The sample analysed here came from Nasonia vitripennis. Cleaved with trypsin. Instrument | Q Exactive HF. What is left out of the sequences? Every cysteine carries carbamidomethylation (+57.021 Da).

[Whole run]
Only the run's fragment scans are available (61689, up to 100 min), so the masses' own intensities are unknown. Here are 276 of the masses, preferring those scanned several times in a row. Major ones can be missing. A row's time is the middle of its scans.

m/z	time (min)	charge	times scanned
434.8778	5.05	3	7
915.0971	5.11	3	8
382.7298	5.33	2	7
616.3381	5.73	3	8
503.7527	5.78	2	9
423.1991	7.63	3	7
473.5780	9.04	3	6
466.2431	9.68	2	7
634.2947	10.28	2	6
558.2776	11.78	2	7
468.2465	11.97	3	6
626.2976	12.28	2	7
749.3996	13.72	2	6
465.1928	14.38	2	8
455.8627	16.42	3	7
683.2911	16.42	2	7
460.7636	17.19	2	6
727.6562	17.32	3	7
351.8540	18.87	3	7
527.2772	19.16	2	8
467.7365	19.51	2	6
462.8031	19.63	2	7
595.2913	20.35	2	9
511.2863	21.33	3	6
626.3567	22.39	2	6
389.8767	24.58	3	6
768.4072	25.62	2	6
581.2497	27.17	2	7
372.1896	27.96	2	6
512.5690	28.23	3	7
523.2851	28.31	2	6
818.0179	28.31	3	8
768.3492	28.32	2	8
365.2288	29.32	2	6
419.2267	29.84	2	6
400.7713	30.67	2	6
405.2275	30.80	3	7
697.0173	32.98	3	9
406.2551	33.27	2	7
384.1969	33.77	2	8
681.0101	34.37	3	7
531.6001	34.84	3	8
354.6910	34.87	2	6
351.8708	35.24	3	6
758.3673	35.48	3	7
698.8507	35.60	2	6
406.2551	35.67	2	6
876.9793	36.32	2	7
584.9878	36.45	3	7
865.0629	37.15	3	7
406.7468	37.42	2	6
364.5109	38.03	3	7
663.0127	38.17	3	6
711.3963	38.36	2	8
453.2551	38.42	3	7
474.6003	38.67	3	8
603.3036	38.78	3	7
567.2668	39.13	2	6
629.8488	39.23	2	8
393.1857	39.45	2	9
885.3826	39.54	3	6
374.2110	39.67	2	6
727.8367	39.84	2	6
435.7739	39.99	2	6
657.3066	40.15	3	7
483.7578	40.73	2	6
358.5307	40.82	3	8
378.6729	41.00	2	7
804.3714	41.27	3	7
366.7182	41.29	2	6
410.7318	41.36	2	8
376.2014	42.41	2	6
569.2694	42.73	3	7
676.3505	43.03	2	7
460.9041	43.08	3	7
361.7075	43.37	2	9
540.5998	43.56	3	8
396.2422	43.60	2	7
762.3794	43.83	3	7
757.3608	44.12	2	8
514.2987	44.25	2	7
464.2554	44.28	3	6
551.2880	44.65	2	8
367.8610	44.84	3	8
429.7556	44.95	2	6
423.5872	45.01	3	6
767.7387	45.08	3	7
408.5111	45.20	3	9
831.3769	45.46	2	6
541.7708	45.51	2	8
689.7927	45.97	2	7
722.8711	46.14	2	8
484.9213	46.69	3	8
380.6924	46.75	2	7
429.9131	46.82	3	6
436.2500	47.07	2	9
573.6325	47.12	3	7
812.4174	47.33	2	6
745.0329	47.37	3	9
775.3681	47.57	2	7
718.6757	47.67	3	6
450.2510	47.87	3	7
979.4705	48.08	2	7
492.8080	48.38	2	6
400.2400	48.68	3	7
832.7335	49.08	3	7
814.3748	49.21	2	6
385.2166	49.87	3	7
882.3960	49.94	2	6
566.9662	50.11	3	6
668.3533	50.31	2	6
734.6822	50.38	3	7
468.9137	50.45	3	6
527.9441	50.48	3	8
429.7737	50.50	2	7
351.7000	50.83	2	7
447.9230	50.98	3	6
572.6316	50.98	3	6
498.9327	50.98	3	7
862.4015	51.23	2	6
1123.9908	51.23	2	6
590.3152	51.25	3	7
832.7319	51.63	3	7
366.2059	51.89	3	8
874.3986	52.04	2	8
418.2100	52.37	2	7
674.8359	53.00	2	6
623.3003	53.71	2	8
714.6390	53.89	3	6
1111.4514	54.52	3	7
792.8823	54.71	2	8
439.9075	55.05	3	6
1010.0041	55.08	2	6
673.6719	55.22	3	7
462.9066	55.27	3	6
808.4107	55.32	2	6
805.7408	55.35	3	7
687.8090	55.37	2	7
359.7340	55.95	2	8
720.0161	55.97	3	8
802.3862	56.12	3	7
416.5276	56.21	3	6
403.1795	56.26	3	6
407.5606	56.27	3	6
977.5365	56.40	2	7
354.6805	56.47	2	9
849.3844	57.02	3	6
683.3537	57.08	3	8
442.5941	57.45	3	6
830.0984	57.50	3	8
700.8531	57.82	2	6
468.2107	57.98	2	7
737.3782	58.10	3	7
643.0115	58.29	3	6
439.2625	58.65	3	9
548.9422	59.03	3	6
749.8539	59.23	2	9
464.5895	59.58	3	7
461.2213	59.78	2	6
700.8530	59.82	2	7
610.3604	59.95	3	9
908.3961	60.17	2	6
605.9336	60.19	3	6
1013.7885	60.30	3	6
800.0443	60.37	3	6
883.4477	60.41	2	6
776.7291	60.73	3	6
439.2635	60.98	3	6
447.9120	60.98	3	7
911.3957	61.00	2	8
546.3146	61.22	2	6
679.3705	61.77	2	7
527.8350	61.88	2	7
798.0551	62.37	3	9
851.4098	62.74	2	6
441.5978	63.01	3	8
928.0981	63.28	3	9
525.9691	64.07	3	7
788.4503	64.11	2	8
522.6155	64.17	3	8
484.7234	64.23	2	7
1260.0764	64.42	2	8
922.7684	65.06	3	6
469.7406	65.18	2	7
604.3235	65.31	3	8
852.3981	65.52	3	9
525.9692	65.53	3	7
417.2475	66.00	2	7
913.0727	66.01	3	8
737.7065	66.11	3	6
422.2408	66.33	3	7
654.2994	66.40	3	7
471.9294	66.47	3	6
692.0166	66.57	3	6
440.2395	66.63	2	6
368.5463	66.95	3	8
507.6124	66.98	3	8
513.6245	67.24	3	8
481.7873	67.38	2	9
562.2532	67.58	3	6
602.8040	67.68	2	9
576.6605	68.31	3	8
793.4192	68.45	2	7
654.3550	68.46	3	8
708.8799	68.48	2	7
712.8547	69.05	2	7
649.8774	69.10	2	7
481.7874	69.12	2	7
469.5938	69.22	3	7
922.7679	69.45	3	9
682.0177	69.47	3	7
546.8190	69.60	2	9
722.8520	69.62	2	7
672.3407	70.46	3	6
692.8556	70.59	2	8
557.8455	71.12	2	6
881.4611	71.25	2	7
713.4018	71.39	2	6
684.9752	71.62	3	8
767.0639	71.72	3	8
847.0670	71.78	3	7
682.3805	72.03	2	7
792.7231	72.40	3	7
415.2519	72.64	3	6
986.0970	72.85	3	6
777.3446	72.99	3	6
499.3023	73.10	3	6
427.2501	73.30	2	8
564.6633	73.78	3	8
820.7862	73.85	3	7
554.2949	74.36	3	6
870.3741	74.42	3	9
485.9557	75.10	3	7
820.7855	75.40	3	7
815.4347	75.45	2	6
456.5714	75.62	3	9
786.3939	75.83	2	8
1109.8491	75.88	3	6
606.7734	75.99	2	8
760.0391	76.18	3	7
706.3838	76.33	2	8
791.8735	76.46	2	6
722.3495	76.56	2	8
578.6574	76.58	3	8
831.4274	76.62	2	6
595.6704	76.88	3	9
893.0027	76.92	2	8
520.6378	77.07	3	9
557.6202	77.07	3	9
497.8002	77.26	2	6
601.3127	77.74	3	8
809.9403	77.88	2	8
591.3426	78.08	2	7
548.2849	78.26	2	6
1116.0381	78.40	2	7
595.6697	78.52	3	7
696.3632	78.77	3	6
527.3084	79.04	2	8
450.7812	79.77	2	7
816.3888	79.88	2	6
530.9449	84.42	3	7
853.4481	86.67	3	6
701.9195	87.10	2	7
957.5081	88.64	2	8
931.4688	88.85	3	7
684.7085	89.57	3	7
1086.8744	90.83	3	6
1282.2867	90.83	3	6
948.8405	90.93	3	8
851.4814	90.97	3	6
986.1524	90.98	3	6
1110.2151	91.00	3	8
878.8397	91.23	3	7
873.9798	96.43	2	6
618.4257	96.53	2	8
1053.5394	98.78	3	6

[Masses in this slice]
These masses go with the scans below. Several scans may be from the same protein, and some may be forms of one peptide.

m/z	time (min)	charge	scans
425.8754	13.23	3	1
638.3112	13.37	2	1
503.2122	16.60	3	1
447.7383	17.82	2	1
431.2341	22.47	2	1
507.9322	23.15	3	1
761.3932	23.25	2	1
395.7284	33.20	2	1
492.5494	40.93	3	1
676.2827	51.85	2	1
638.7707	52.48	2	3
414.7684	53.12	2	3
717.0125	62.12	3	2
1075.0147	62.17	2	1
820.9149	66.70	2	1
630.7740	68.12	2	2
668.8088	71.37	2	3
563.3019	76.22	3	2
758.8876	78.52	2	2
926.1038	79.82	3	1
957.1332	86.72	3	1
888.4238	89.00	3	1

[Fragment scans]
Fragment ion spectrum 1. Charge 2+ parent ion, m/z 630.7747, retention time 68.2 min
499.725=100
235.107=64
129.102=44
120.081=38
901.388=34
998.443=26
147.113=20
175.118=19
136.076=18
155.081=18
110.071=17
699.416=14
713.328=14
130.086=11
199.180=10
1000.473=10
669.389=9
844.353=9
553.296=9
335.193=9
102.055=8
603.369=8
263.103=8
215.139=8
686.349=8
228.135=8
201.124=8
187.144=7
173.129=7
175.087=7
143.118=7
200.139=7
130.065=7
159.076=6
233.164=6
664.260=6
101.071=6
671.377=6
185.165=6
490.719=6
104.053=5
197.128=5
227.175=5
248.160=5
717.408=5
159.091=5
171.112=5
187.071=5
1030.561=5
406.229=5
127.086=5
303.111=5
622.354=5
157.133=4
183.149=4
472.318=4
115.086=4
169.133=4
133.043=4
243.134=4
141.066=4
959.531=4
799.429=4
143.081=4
Peptide candidates:
#1 DFPGMCFASTK (near certain)
Protein: Single domain-containing protein (100113619, A0A7M7G4M6)
Peak labels:
104.05	immonium M
120.08	immonium F
127.09	internal PG-CO
129.10	y1-H2O
130.09	y1-NH3
133.04	immonium C(cam)
141.07	internal AS-H2O
147.11	y1
155.08	internal PG
159.08	internal AS
235.11	a2
248.16	y2
263.10	b2
335.19	y3
406.23	y4
490.72	y9-H2O(2+)
499.73	y9(2+)
553.30	y5
664.26	internal PGMCFA
713.33	y6
901.39	y8
998.44	y9

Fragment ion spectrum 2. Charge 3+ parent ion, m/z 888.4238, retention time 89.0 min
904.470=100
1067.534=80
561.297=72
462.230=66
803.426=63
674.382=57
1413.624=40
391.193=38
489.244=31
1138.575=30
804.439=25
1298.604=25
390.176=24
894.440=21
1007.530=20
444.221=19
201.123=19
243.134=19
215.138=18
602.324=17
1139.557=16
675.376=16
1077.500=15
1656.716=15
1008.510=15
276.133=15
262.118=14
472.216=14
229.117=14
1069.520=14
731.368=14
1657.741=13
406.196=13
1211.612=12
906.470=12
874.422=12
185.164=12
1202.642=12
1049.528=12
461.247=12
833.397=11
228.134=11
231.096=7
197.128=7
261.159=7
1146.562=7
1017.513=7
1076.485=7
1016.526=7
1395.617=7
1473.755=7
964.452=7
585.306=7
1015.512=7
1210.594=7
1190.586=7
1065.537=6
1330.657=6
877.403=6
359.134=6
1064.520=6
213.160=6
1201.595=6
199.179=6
Peptide candidates:
#1 GGFQVIEYLGWDCAYTEIVASER (near certain)
Protein: Agenet-like domain-containing protein (100121281, A0A7M7HC41)
Peak labels:
185.16	internal VI-CO
213.16	internal VI
215.14	internal IE-CO
228.13	internal QV
231.10	internal TE
243.13	internal IE
262.12	b3
276.13	internal FQ
359.13	internal GWD
390.18	b4
391.19	y3
406.20	internal IEY
444.22	y4-H2O
461.25	a5
462.23	y4
472.22	b5-NH3
489.24	b5
561.30	y5
585.31	b6-NH3
602.32	b6
674.38	y6
731.37	b7
803.43	y7
877.40	b8-NH3
894.44	b8
904.47	y8
1007.53	b9
1049.53	y9-H2O
1067.53	y9
1138.58	y10
1298.60	y11
1395.62	y12-H2O
1413.62	y12
1656.72	y14

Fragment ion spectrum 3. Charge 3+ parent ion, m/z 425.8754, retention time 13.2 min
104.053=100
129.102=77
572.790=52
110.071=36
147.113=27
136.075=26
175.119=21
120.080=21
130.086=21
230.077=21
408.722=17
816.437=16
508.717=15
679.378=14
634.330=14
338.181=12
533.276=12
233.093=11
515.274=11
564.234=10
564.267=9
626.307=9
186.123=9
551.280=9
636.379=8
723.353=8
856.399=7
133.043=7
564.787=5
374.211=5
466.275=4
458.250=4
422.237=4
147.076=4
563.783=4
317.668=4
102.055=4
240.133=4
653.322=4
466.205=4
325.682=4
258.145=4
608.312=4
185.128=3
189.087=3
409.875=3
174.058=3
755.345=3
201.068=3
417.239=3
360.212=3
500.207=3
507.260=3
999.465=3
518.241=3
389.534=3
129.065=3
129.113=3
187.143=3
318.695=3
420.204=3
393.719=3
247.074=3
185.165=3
Peptide candidates:
#1 MDNVHKEFQK (near certain)
Protein: Agenet-like domain-containing protein (100121281, A0A7M7HC41)
Peak labels:
102.06	immonium E
104.05	immonium M
110.07	immonium H
120.08	immonium F
129.10	y1-H2O
130.09	y1-NH3
147.11	y1
230.08	internal DN
247.07	b2
258.15	y2-NH3
408.72	y6(2+)
420.20	precursor-NH3(3+)
422.24	y3
458.25	y7(2+)
466.21	internal DNVH
515.27	y8(2+)
533.28	y4-H2O
551.28	y4
563.78	y9-H2O(2+)
564.27	y9-NH3(2+)
572.79	y9(2+)
679.38	y5
816.44	y6

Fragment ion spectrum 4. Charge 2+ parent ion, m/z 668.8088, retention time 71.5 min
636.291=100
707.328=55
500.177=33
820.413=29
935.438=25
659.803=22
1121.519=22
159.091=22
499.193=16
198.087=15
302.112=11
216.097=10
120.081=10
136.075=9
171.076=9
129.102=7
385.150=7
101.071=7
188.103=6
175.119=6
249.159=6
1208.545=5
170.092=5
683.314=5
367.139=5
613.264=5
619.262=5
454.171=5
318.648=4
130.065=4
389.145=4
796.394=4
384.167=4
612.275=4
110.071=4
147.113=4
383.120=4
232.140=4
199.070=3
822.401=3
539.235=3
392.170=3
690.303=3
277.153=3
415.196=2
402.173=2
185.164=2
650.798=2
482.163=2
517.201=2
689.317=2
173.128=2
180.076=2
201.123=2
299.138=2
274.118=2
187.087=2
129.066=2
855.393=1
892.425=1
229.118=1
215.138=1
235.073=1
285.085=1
Peptide candidates:
#1 QSWDLAPFCGR (near certain)
Protein: Single domain-containing protein (100113619, A0A7M7G4M6)
Peak labels:
101.07	a1
120.08	immonium F
159.09	immonium W
175.12	y1
188.10	a2
198.09	b2-H2O
199.07	b2-NH3
201.12	internal DL-CO
216.10	b2
229.12	internal DL
232.14	y2
274.12	internal SW
302.11	internal WD
318.65	y5(2+)
384.17	b3-H2O
385.15	b3-NH3
389.15	internal SWD
392.17	y3
402.17	b3
415.20	internal WDL
499.19	b4-H2O
500.18	b4-NH3
517.20	b4
539.24	y4
612.28	b5-H2O
613.26	b5-NH3
619.26	y5-NH3
636.29	y5
659.80	precursor-H2O(2+)
683.31	b6-H2O
690.30	y6-NH3
707.33	y6
820.41	y7
935.44	y8
1121.52	y9
1208.55	y10

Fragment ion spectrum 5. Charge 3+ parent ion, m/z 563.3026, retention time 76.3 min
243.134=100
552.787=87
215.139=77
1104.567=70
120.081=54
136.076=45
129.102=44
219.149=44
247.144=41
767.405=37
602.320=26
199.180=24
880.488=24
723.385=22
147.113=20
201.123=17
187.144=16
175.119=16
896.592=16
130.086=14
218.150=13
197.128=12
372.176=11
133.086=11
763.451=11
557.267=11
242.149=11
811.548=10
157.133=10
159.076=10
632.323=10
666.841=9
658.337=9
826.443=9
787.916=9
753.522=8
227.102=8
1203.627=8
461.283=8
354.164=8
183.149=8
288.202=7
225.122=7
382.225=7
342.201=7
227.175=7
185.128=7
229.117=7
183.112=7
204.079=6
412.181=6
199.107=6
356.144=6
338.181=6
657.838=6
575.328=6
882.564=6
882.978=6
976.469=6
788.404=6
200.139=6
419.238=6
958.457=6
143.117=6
Peptide candidates:
#1 IEIEVPEDLREFAK (near certain)
Protein: Agenet-like domain-containing protein (100121281, A0A7M7HC41)
Peak labels:
120.08	immonium F
129.10	y1-H2O
130.09	y1-NH3
147.11	y1
183.11	y3(2+)
197.13	internal VP
199.11	internal PE-CO
200.14	y2-H2O
201.12	y2-NH3
215.14	a2
218.15	y2
225.12	b2-H2O
227.10	internal PE
229.12	internal EV
243.13	b2
342.20	internal IEV
354.16	internal EIE-H2O
372.18	internal EIE
382.23	y6(2+)
552.79	y9(2+)
602.32	y10(2+)
657.84	y11-H2O(2+)
658.34	y11-H2O(2+) M+1
666.84	y11(2+)
723.39	y12(2+)
763.45	y6
1104.57	y9
1203.63	y10

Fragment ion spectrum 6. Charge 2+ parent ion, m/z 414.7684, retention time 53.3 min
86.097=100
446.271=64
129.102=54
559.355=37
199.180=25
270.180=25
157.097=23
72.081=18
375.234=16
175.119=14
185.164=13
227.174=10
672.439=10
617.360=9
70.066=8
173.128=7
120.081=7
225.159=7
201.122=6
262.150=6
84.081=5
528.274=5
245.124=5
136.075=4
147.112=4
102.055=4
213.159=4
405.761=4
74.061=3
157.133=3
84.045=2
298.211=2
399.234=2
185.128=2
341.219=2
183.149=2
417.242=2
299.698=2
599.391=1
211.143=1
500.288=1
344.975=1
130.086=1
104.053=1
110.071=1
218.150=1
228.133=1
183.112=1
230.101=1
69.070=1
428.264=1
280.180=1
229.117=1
Peptide candidates:
#1 GVLLAISR (near certain)
Protein: Agenet-like domain-containing protein (100121281, A0A7M7HC41)
Peak labels:
72.08	immonium V
86.10	immonium L/I
129.10	a2
157.10	b2
157.13	internal LA-CO
173.13	internal IS-CO
175.12	y1
183.11	internal IS-H2O
185.13	internal LA
185.16	internal VL-CO
199.18	internal LL-CO
201.12	internal IS
213.16	internal VL
227.17	internal LL
245.12	y2-NH3
262.15	y2
270.18	b3
280.18	y5(2+)
298.21	internal LLA
375.23	y3
405.76	precursor-H2O(2+)
428.26	y4-H2O
446.27	y4
559.36	y5
672.44	y6

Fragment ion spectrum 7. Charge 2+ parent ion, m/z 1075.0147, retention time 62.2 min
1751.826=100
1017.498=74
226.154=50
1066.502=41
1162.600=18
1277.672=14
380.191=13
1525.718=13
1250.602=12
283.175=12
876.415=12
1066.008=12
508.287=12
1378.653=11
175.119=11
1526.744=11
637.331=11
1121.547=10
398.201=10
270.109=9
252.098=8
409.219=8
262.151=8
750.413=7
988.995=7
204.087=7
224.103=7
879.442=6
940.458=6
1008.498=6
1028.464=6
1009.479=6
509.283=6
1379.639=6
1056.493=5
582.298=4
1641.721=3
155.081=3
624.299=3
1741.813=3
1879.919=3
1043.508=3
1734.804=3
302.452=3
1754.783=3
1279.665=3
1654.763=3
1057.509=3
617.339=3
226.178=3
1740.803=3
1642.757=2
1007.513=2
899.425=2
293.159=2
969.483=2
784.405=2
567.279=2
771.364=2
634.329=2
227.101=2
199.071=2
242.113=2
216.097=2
Peptide candidates:
#1 DGPKPEFQENQEIEVFSR (near certain)
Protein: Agenet-like domain-containing protein (100121281, A0A7M7HC41)
Peak labels:
155.08	internal GP
175.12	y1
226.15	internal PK
227.10	internal PE
242.11	a3
252.10	b3-H2O
262.15	y2
270.11	b3
283.18	internal GPK
380.19	b4-H2O
398.20	b4
409.22	y3
508.29	y4
624.30	b6
637.33	y5
750.41	y6
771.36	b7
876.42	y14(2+)
879.44	y7
899.43	b8
940.46	y15(2+)
989.00	y16(2+)
1007.51	y8
1008.50	y17-H2O(2+)
1017.50	y17(2+)
1028.46	b9
1066.01	precursor-H2O(2+)
1066.50	precursor-NH3(2+)
1121.55	y9
1250.60	y10
1378.65	y11
1525.72	y12
1641.72	b14
1654.76	y13
1734.80	y14-NH3
1740.80	b15
1741.81	b15 M+1
1751.83	y14
1879.92	y15

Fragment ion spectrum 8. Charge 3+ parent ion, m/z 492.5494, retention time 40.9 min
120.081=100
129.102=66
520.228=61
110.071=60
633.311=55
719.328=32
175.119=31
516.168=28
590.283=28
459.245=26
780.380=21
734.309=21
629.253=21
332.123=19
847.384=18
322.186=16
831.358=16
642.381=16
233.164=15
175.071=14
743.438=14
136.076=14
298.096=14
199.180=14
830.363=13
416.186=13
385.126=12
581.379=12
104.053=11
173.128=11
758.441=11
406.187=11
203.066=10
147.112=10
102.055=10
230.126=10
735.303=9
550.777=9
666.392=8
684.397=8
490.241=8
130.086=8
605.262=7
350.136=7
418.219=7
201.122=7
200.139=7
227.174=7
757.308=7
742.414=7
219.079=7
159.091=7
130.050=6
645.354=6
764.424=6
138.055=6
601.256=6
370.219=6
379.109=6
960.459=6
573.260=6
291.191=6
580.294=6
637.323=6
Peptide candidates:
#1 HCSMLQEMHFR (near certain)
Protein: Agenet-like domain-containing protein (100121281, A0A7M7HC41)
Peak labels:
102.06	immonium E
104.05	immonium M
110.07	immonium H
120.08	immonium F
175.12	y1
219.08	internal SM
230.13	y3(2+)
298.10	b2
322.19	y2
379.11	internal CSM
385.13	b3
459.25	y3
516.17	b4
573.26	y4-NH3
590.28	y4
601.26	a5
629.25	b5
719.33	y5
757.31	b6
830.36	y6-NH3
847.38	y6
Likely interfering peptide: DSFLNCAR, charge 2, m/z 491.72; its peaks: b2 203.07, b3 350.14, y3 406.19, y4 520.23, y5 633.31, y6 780.38

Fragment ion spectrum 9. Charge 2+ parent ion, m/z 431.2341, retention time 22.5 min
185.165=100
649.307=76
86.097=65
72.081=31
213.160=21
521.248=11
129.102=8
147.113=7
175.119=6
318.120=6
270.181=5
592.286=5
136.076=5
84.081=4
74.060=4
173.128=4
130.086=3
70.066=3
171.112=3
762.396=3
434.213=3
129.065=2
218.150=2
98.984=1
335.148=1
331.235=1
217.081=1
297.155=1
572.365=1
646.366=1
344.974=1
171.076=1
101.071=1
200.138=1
Peptide candidates:
#1 VIGASVCR (near certain)
Protein: Agenet-like domain-containing protein (100121281, A0A7M7HC41)
Peak labels:
72.08	immonium V
86.10	immonium L/I
101.07	internal GA-CO
129.07	internal GA
171.11	internal IG
175.12	y1
185.17	a2
213.16	b2
270.18	b3
318.12	y2-NH3
335.15	y2
434.21	y3
521.25	y4
592.29	y5
649.31	y6
762.40	y7

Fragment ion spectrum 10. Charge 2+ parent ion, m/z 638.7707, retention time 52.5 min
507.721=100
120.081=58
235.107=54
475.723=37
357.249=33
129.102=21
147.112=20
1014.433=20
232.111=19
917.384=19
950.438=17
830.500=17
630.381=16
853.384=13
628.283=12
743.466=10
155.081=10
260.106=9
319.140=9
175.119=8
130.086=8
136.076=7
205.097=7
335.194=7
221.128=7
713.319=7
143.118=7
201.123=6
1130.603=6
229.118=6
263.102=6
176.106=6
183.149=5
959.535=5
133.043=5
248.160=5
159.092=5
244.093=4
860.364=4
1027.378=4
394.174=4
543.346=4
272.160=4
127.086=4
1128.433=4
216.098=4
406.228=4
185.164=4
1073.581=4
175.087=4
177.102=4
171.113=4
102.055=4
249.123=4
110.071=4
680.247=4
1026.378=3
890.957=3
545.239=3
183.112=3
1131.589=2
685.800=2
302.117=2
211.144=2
Compared with scan 1, this peptide measures about 15.99 Da heavier. The peaks in common include that scan's b2, y1, y2, y3 and y4. Shifted by that mass, divided by the ion's charge: scan 1's y8 to 917.38, y9 to 1014.43, y9(2+) to 507.72.
Peptide candidates:
#1 DFPGM[Oxidation]CFASTK (near certain)
Protein: Single domain-containing protein (100113619, A0A7M7G4M6)
Peak labels:
120.08	immonium F
127.09	internal PG-CO
129.10	y1-H2O
130.09	y1-NH3
133.04	immonium C(cam)
147.11	y1
155.08	internal PG
235.11	a2
248.16	y2
263.10	b2
302.12	internal PGM[Oxidation]
335.19	y3
406.23	y4
475.72	y9-CH4SO(2+)
507.72	y9(2+)
680.25	internal PGM[Oxidation]CFA
853.38	y8-CH4SO
860.36	y7
917.38	y8
950.44	y9-CH4SO
1014.43	y9
Likely interfering peptide: FGNESLSSVPIK, charge 2, m/z 639.34; its peaks: b2 205.10, b3 319.14, y3 357.25, y5 543.35, y6 630.38, y7 743.47, y8 830.50, y9 959.54, y10 1073.58, y11 1130.60

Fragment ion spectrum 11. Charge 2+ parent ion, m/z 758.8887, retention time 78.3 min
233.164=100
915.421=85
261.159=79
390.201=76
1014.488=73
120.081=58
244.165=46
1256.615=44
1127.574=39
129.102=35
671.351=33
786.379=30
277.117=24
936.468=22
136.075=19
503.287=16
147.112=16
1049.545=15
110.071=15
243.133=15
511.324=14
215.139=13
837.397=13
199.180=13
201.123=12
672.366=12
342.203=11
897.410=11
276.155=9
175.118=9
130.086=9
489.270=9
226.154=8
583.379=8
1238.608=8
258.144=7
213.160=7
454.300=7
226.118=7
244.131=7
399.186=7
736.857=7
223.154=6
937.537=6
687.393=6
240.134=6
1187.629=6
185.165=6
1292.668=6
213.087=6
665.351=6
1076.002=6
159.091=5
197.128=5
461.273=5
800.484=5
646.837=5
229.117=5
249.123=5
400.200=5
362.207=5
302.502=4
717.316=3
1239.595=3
Peptide candidates:
#1 LFELVEDCGPLPK (near certain)
Protein: Single domain-containing protein (100113619, A0A7M7G4M6)
Peak labels:
120.08	immonium F
129.10	y1-H2O
130.09	y1-NH3
147.11	y1
185.17	internal LV-CO
201.12	internal VE-CO
213.16	internal LV
215.14	internal EL-CO
226.15	y2-H2O
229.12	internal VE
233.16	a2
243.13	internal EL
244.17	y2
249.12	internal FE-CO
261.16	b2
277.12	internal FE
342.20	internal ELV
362.21	a3
390.20	b3
454.30	y4
489.27	internal FELV
503.29	b4
511.32	y5
671.35	y6
786.38	y7
897.41	y8-H2O
915.42	y8
1014.49	y9
1127.57	y10
1238.61	y11-H2O
1239.60	y11-NH3
1256.62	y11

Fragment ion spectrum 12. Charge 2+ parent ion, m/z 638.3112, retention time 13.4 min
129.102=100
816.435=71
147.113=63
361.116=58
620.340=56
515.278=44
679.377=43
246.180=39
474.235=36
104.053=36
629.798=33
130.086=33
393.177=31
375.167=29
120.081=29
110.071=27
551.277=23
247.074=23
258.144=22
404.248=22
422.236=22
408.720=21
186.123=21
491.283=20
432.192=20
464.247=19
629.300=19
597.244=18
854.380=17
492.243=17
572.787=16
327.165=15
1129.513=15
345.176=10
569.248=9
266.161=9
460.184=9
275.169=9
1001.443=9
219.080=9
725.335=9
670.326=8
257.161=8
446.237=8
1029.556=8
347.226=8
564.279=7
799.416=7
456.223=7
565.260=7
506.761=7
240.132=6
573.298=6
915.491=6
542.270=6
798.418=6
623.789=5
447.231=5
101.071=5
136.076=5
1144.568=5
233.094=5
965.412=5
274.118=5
The same neutral mass as scan 3, in a different charge state and at about the same time. Shared peaks include scan 3's y1, y3, y4, y5, y6, y6(2+), y8(2+) and y9(2+).
Peptide candidates:
#1 MDNVHKEFQK (near certain)
Protein: Agenet-like domain-containing protein (100121281, A0A7M7HC41)
Peak labels:
101.07	immonium Q
104.05	immonium M
110.07	immonium H
120.08	immonium F
129.10	y1-H2O
130.09	y1-NH3
147.11	y1
219.08	a2
247.07	b2
257.16	y2-H2O
258.14	y2-NH3
266.16	internal HK
275.17	y2
361.12	b3
408.72	y6(2+)
422.24	y3
432.19	a4
460.18	b4
506.76	y8-NH3(2+)
515.28	y8(2+)
542.27	internal HKEF
551.28	y4
564.28	y9-NH3(2+)
565.26	b9(2+)
569.25	a5
572.79	y9(2+)
597.24	b5
629.30	precursor-H2O(2+)
629.80	precursor-NH3(2+)
679.38	y5
725.34	b6
798.42	y6-H2O
799.42	y6-NH3
816.44	y6
854.38	b7
915.49	y7
1001.44	b8
1029.56	y8
1129.51	b9
1144.57	y9

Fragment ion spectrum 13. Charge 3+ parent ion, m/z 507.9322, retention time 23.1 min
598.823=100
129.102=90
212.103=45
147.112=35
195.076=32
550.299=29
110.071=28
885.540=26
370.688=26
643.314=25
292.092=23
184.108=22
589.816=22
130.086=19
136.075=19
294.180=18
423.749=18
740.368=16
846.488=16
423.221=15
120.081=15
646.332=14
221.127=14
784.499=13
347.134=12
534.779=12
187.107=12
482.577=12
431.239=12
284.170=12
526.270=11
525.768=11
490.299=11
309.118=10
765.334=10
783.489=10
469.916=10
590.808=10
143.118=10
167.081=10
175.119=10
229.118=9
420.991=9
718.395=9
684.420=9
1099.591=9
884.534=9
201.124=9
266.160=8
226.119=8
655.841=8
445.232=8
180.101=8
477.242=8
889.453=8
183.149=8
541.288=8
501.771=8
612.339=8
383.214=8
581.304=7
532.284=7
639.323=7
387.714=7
Peptide candidates:
#1 NPNPPIDKNTFHK (near certain)
Protein: Agenet-like domain-containing protein (100121281, A0A7M7HC41)
Peak labels:
110.07	immonium H
120.08	immonium F
129.10	y1-H2O
130.09	y1-NH3
147.11	y1
184.11	a2
195.08	b2-NH3
201.12	internal ID-CO
212.10	b2
229.12	internal ID
266.16	y2-H2O
284.17	y2
309.12	b3-NH3
387.71	y6(2+)
423.22	internal PPID
431.24	y3
445.23	y7(2+)
469.92	y12(3+)
501.77	y8(2+)
532.28	y4
541.29	y9-H2O(2+)
550.30	y9(2+)
589.82	y10-H2O(2+)
598.82	y10(2+)
646.33	y5
655.84	y11(2+)
889.45	y7
1099.59	y9

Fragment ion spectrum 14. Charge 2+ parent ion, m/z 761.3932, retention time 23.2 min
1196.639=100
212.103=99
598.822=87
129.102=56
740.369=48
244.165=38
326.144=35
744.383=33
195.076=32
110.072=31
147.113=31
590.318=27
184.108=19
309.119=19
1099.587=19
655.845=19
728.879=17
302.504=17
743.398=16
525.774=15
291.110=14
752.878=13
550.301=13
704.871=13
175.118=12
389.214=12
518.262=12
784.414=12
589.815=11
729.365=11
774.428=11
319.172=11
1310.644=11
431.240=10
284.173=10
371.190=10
Same neutral mass as scan 13, in a different charge state and at about the same time. The peaks in common include scan 13's b2, y1, y2, y3, y9, y9(2+), y10(2+) and y11(2+).
Peptide candidates:
#1 NPNPPIDKNTFHK (near certain)
Protein: Agenet-like domain-containing protein (100121281, A0A7M7HC41)
Peak labels:
110.07	immonium H
129.10	y1-H2O
147.11	y1
184.11	a2
195.08	b2-NH3
212.10	b2
284.17	y2
309.12	b3-NH3
326.14	b3
431.24	y3
550.30	y9(2+)
589.82	y10-H2O(2+)
598.82	y10(2+)
655.85	y11(2+)
752.88	precursor-NH3(2+)
774.43	y6
1099.59	y9
1196.64	y10

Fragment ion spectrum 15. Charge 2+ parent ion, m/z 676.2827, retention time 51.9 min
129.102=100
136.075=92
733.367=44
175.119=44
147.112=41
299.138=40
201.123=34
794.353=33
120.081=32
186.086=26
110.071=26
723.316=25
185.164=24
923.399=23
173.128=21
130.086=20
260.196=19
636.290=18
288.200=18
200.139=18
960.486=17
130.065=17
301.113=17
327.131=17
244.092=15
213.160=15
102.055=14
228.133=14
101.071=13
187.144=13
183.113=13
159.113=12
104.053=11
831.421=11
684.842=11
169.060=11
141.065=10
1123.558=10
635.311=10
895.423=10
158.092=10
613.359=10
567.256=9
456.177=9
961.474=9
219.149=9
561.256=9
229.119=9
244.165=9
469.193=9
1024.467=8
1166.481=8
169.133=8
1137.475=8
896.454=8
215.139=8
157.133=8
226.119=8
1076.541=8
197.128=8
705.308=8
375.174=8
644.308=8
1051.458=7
Peptide candidates:
#1 ANDQEASGWW[Dioxidation]R (toss-up)
#2 ANDQEASGW[Dioxidation]WR (toss-up)
Localization is not certain.
Protein: Agenet-like domain-containing protein (100121281, A0A7M7HC41)
Peak labels under the best match:
101.07	immonium Q
102.06	immonium E
158.09	a2
169.06	b2-NH3
175.12	y1
186.09	b2
301.11	b3
375.17	y2-H2O
561.26	y3-H2O
636.29	y4
705.31	y5-H2O
723.32	y5
794.35	y6
923.40	y7
1051.46	y8
1166.48	y9

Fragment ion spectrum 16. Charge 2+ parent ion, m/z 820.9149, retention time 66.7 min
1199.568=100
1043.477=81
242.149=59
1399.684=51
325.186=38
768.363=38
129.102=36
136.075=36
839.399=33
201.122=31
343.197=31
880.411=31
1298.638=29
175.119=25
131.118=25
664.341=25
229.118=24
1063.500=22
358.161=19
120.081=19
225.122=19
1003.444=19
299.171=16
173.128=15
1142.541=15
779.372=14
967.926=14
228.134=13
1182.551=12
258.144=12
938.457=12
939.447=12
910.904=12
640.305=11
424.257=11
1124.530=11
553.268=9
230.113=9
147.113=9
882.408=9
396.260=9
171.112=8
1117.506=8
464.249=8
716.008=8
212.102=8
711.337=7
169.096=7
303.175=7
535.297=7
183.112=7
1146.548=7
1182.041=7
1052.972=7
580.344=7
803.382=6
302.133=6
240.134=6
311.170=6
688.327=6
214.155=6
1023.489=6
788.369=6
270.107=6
Peptide candidates:
#1 LQTVGVYTDEFNVR (near certain)
Protein: a variant or close relative of Agenet-like domain-containing protein (100121281, A0A7M7HC41)
Peak labels:
120.08	immonium F
136.08	immonium Y
173.13	internal TV-CO
175.12	y1
183.11	internal TV-H2O
201.12	internal TV
212.10	internal QT-H2O
214.16	a2
225.12	b2-NH3
230.11	internal QT
240.13	internal TVG-H2O
242.15	b2
258.14	internal TVG
325.19	b3-H2O
343.20	b3
424.26	b4-H2O
535.30	y4
580.34	b6-H2O
664.34	y5
779.37	y6
880.41	y7
1043.48	y8
1124.53	y9-H2O
1142.54	y9
1182.55	y10-NH3
1199.57	y10
1298.64	y11
1399.68	y12

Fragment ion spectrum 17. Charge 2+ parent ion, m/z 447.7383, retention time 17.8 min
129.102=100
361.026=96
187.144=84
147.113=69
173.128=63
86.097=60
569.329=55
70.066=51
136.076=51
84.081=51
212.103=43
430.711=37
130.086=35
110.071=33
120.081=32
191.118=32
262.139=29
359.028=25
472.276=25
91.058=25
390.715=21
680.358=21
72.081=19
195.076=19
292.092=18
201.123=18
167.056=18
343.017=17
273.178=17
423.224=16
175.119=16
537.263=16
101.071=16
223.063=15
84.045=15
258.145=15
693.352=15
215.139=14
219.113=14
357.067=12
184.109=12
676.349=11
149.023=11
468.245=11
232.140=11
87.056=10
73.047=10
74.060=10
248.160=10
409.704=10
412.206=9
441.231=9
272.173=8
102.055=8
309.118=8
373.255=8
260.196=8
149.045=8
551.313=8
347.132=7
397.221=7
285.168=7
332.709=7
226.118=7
Against scan 14, this peptide measures about 627.31 Da lighter. Shared peaks include that scan's b2 and y1. Shifted by that mass, divided by the ion's charge: scan 14's y9 to 472.28 (y4 here), y10 to 569.33 (y5 here), y10(2+) to 285.17 (y5(2+) here).
Peptide candidates:
#1 NPNPPIDK (near certain)
Protein: Agenet-like domain-containing protein (100121281, A0A7M7HC41)
Peak labels:
70.07	immonium P
84.08	immonium K-NH3
86.10	immonium L/I
87.06	a1
129.10	y1-H2O
130.09	y1-NH3
147.11	y1
184.11	a2
195.08	b2-NH3
212.10	b2
262.14	y2
285.17	y5(2+)
309.12	b3-NH3
390.72	y7(2+)
423.22	internal PPID
472.28	y4
551.31	y5-H2O
569.33	y5

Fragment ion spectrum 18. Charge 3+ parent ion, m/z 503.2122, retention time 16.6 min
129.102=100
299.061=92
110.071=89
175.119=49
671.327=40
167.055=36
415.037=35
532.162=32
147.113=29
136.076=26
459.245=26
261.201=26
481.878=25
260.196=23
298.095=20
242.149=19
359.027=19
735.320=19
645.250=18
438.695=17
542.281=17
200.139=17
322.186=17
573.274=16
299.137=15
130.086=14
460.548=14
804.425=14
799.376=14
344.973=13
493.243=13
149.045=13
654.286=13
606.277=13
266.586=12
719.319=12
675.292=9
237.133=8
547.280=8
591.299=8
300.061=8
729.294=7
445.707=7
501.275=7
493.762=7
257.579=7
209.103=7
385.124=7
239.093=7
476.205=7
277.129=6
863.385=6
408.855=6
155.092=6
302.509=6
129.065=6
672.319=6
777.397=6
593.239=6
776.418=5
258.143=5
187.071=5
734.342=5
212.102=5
Relative to scan 8, this peptide measures about 31.99 Da heavier. Recurring here: that scan's b2, b3, y1, y2 and y3.
Peptide candidates:
#1 HCSM[Oxidation]LQEM[Oxidation]HFR (near certain)
Protein: Agenet-like domain-containing protein (100121281, A0A7M7HC41)
Peak labels:
110.07	immonium H
175.12	y1
257.58	b4-H2O(2+)
266.59	b4(2+)
298.10	b2
322.19	y2
385.12	b3
459.25	y3
481.88	precursor-CH4SO(3+)
532.16	b4
542.28	y4-CH4SO
606.28	y4
645.25	b5
671.33	y5-CH4SO
735.32	y5
863.39	y6

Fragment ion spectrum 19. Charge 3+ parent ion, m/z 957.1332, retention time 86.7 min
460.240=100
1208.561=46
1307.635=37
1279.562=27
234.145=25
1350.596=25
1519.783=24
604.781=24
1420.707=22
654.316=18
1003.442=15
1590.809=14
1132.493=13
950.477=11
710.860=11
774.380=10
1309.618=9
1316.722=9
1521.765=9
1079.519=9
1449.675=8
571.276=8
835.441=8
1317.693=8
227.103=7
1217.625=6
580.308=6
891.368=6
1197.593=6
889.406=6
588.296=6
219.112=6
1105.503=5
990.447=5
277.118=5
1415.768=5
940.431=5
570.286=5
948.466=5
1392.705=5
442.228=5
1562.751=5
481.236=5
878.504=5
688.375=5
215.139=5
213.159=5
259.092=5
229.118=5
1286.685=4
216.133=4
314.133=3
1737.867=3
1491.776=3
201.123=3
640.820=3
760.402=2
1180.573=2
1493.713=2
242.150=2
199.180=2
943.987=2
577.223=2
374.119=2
Peptide candidates:
#1 AFVRDVFDEEVLVAFENDWQPESK (very likely)
Protein: Agenet-like domain-containing protein (100121281, A0A7M7HC41)
Peak labels:
201.12	internal EV-CO
213.16	internal VL
216.13	y2-H2O
219.11	b2
227.10	internal PE
229.12	internal EV
234.15	y2
259.09	internal EE
277.12	internal FE
314.13	internal PES
374.12	internal DEE
442.23	y4-H2O
460.24	y4
570.29	y5-H2O
571.28	y5-NH3
588.30	y5
604.78	b10(2+)
654.32	b11(2+)
688.38	b6
710.86	b12(2+)
760.40	b13(2+)
774.38	y6
835.44	b7
889.41	y7
950.48	b8
1003.44	y8
1079.52	b9
1132.49	y9
1208.56	b10
1279.56	y10
1307.64	b11
1309.62	b22-H2O(2+)
1350.60	y11
1420.71	b12
1449.68	y12
1491.78	a13
1519.78	b13
1562.75	y13
1590.81	b14
1737.87	b15

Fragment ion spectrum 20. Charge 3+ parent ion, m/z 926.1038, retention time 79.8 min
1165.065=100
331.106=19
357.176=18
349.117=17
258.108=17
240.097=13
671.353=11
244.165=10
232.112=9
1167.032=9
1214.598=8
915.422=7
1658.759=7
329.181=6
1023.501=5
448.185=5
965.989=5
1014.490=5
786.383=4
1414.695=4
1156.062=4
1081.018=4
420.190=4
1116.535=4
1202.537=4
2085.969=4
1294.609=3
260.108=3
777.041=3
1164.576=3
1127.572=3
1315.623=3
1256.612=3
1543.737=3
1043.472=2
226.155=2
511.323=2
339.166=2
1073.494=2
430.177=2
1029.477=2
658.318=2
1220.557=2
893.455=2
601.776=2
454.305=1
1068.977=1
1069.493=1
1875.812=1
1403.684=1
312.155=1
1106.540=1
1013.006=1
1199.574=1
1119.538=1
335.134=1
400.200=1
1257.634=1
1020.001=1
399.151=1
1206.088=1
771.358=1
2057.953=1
Relative to scan 11, the neutral mass is about 1259.53 Da heavier. The peaks in common include that scan's y4, y5, y6, y7, y8, y9, y10 and y11.
Peptide candidates:
#1 STCVPADDNSGRLFELVEDCGPLPK (near certain)
Protein: Single domain-containing protein (100113619, A0A7M7G4M6)
Peak labels:
226.16	y2-H2O
232.11	internal CV-CO
244.17	y2
260.11	internal CV
331.11	b3-H2O
349.12	b3
399.15	internal PADD
420.19	a4
430.18	b4-H2O
448.19	b4
454.31	y4
511.32	y5
671.35	y6
786.38	y7
915.42	y8
965.99	y17(2+)
1014.49	y9
1023.50	y18(2+)
1081.02	y19(2+)
1116.54	y20(2+)
1127.57	y10
1156.06	y21-H2O(2+)
1165.07	y21(2+)
1206.09	y22-NH3(2+)
1214.60	y22(2+)
1256.61	y11
1294.61	y23(2+)
1403.68	y12

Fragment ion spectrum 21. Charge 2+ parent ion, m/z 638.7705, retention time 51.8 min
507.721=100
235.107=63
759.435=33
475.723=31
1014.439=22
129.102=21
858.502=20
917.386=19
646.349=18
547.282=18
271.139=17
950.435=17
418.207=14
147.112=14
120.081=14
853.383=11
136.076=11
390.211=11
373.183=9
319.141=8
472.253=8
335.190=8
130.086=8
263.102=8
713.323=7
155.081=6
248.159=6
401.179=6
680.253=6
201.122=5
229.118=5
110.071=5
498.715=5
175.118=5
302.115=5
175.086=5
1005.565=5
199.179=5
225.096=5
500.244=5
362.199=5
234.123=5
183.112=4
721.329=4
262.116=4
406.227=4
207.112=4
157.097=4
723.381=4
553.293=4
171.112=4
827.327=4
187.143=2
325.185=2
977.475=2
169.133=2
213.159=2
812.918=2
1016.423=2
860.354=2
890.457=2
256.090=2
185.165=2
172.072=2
The same precursor as scan 10. Recurring here: that scan's y1, y2, y3, y4, y7, y8, y9 and y9(2+).
Peptide candidates:
#1 DFPGM[Oxidation]CFASTK (near certain)
Protein: Single domain-containing protein (100113619, A0A7M7G4M6)
Peak labels:
120.08	immonium F
129.10	y1-H2O
130.09	y1-NH3
147.11	y1
155.08	internal PG
235.11	a2
248.16	y2
263.10	b2
302.12	internal PGM[Oxidation]
335.19	y3
406.23	y4
475.72	y9-CH4SO(2+)
498.72	y9-H2O(2+)
507.72	y9(2+)
553.29	y5
680.25	internal PGM[Oxidation]CFA
713.32	y6
853.38	y8-CH4SO
860.35	y7
917.39	y8
950.44	y9-CH4SO
1014.44	y9
Likely interfering peptide: VGNFVLVANNTK, charge 2, m/z 638.36; its peaks: b2 157.10, b3 271.14, y3 362.20, b4 418.21, y5 547.28, y6 646.35, y7 759.44, y8 858.50, y9 1005.57

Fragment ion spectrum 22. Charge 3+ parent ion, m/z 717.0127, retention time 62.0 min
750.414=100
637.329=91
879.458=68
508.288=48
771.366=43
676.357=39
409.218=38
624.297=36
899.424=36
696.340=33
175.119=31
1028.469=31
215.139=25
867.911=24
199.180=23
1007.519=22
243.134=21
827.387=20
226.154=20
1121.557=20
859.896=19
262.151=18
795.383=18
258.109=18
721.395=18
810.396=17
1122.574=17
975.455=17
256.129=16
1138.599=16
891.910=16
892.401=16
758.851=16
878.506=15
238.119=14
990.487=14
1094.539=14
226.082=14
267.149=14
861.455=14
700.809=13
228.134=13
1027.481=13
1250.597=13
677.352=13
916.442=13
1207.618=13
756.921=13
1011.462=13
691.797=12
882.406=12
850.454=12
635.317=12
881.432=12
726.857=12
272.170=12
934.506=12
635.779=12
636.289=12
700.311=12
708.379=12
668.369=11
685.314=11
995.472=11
The same neutral mass as scan 7, in a different charge state and at about the same time. Recurring here: that scan's y3, y4, y5, y6, y7, y8, y9 and y10.
Peptide candidates:
#1 DGPKPEFQENQEIEVFSR (near certain)
Protein: Agenet-like domain-containing protein (100121281, A0A7M7HC41)
Peak labels:
175.12	y1
215.14	internal EI-CO
226.15	internal PK
243.13	internal EI
258.11	internal QE
262.15	y2
409.22	y3
508.29	y4
624.30	b6
637.33	y5
691.80	b12-NH3(2+)
700.31	b12(2+)
700.81	b12(2+) M+1
750.41	y6
771.37	b7
879.46	y7
882.41	b8-NH3
899.42	b8
990.49	y8-NH3
1007.52	y8
1028.47	b9
1121.56	y9
1250.60	y10

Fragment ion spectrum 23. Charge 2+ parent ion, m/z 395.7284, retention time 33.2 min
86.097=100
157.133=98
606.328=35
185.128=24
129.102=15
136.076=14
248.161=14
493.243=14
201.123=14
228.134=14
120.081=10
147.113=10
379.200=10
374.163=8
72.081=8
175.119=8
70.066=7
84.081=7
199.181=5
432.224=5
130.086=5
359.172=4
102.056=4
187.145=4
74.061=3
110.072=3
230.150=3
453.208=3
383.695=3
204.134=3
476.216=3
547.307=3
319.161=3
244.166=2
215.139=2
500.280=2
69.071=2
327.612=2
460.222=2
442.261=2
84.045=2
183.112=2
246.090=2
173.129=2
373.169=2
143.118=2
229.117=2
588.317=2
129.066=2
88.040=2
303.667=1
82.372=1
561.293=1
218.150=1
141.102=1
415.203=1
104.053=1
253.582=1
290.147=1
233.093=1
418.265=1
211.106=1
Peptide candidates:
#1 AIINMTK (near certain)
Protein: Agenet-like domain-containing protein (100121281, A0A7M7HC41)
Peak labels:
74.06	immonium T
84.08	immonium K-NH3
86.10	immonium L/I
104.05	immonium M
129.10	y1-H2O
130.09	y1-NH3
147.11	y1
157.13	a2
185.13	b2
228.13	internal IN
230.15	y2-H2O
246.09	internal NM
248.16	y2
303.67	y5(2+)
359.17	internal INM
379.20	y3
460.22	internal INMT
476.22	y4-NH3
493.24	y4
588.32	y5-H2O
606.33	y5

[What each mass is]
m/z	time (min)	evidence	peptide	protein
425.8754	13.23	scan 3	MDNVHKEFQK	Agenet-like domain-containing protein (A0A7M7HC41)
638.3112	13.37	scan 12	MDNVHKEFQK	Agenet-like domain-containing protein (A0A7M7HC41)
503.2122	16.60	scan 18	HCSM[Oxidation]LQEM[Oxidation]HFR	Agenet-like domain-containing protein (A0A7M7HC41)
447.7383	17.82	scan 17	NPNPPIDK	Agenet-like domain-containing protein (A0A7M7HC41)
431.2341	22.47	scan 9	VIGASVCR	Agenet-like domain-containing protein (A0A7M7HC41)
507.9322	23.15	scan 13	NPNPPIDKNTFHK	Agenet-like domain-containing protein (A0A7M7HC41)
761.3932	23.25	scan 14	NPNPPIDKNTFHK	Agenet-like domain-containing protein (A0A7M7HC41)
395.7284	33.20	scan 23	AIINMTK	Agenet-like domain-containing protein (A0A7M7HC41)
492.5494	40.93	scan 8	HCSMLQEMHFR	Agenet-like domain-containing protein (A0A7M7HC41)
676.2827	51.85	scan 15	ANDQEASGWW[Dioxidation]R (site uncertain)	Agenet-like domain-containing protein (A0A7M7HC41)
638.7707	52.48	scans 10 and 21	DFPGM[Oxidation]CFASTK	Single domain-containing protein (A0A7M7G4M6)
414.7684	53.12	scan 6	GVLLAISR	Agenet-like domain-containing protein (A0A7M7HC41)
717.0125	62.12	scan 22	DGPKPEFQENQEIEVFSR	Agenet-like domain-containing protein (A0A7M7HC41)
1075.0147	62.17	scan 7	DGPKPEFQENQEIEVFSR	Agenet-like domain-containing protein (A0A7M7HC41)
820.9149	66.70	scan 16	LQTVGVYTDEFNVR	a variant or close relative of Agenet-like domain-containing protein (A0A7M7HC41)
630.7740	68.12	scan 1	DFPGMCFASTK	Single domain-containing protein (A0A7M7G4M6)
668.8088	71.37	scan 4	QSWDLAPFCGR	Single domain-containing protein (A0A7M7G4M6)
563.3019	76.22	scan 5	IEIEVPEDLREFAK	Agenet-like domain-containing protein (A0A7M7HC41)
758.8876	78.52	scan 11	LFELVEDCGPLPK	Single domain-containing protein (A0A7M7G4M6)
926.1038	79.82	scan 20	STCVPADDNSGRLFELVEDCGPLPK	Single domain-containing protein (A0A7M7G4M6)
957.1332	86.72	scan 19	AFVRDVFDEEVLVAFENDWQPESK	Agenet-like domain-containing protein (A0A7M7HC41)
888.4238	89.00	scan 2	GGFQVIEYLGWDCAYTEIVASER	Agenet-like domain-containing protein (A0A7M7HC41)

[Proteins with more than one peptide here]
- Scans 1, 4, 10, 11, 20 and 21: 4 peptides of Single domain-containing protein (100113619, A0A7M7G4M6). These scans cover residues 43-53 and 61-96 of its 158 residues.
- Scans 2, 3, 5, 6, 7, 8, 9, 12, 13, 14, 15, 16, 17, 18, 19, 22 and 23: 13 peptides of Agenet-like domain-containing protein (100121281, A0A7M7HC41) or of its close relatives.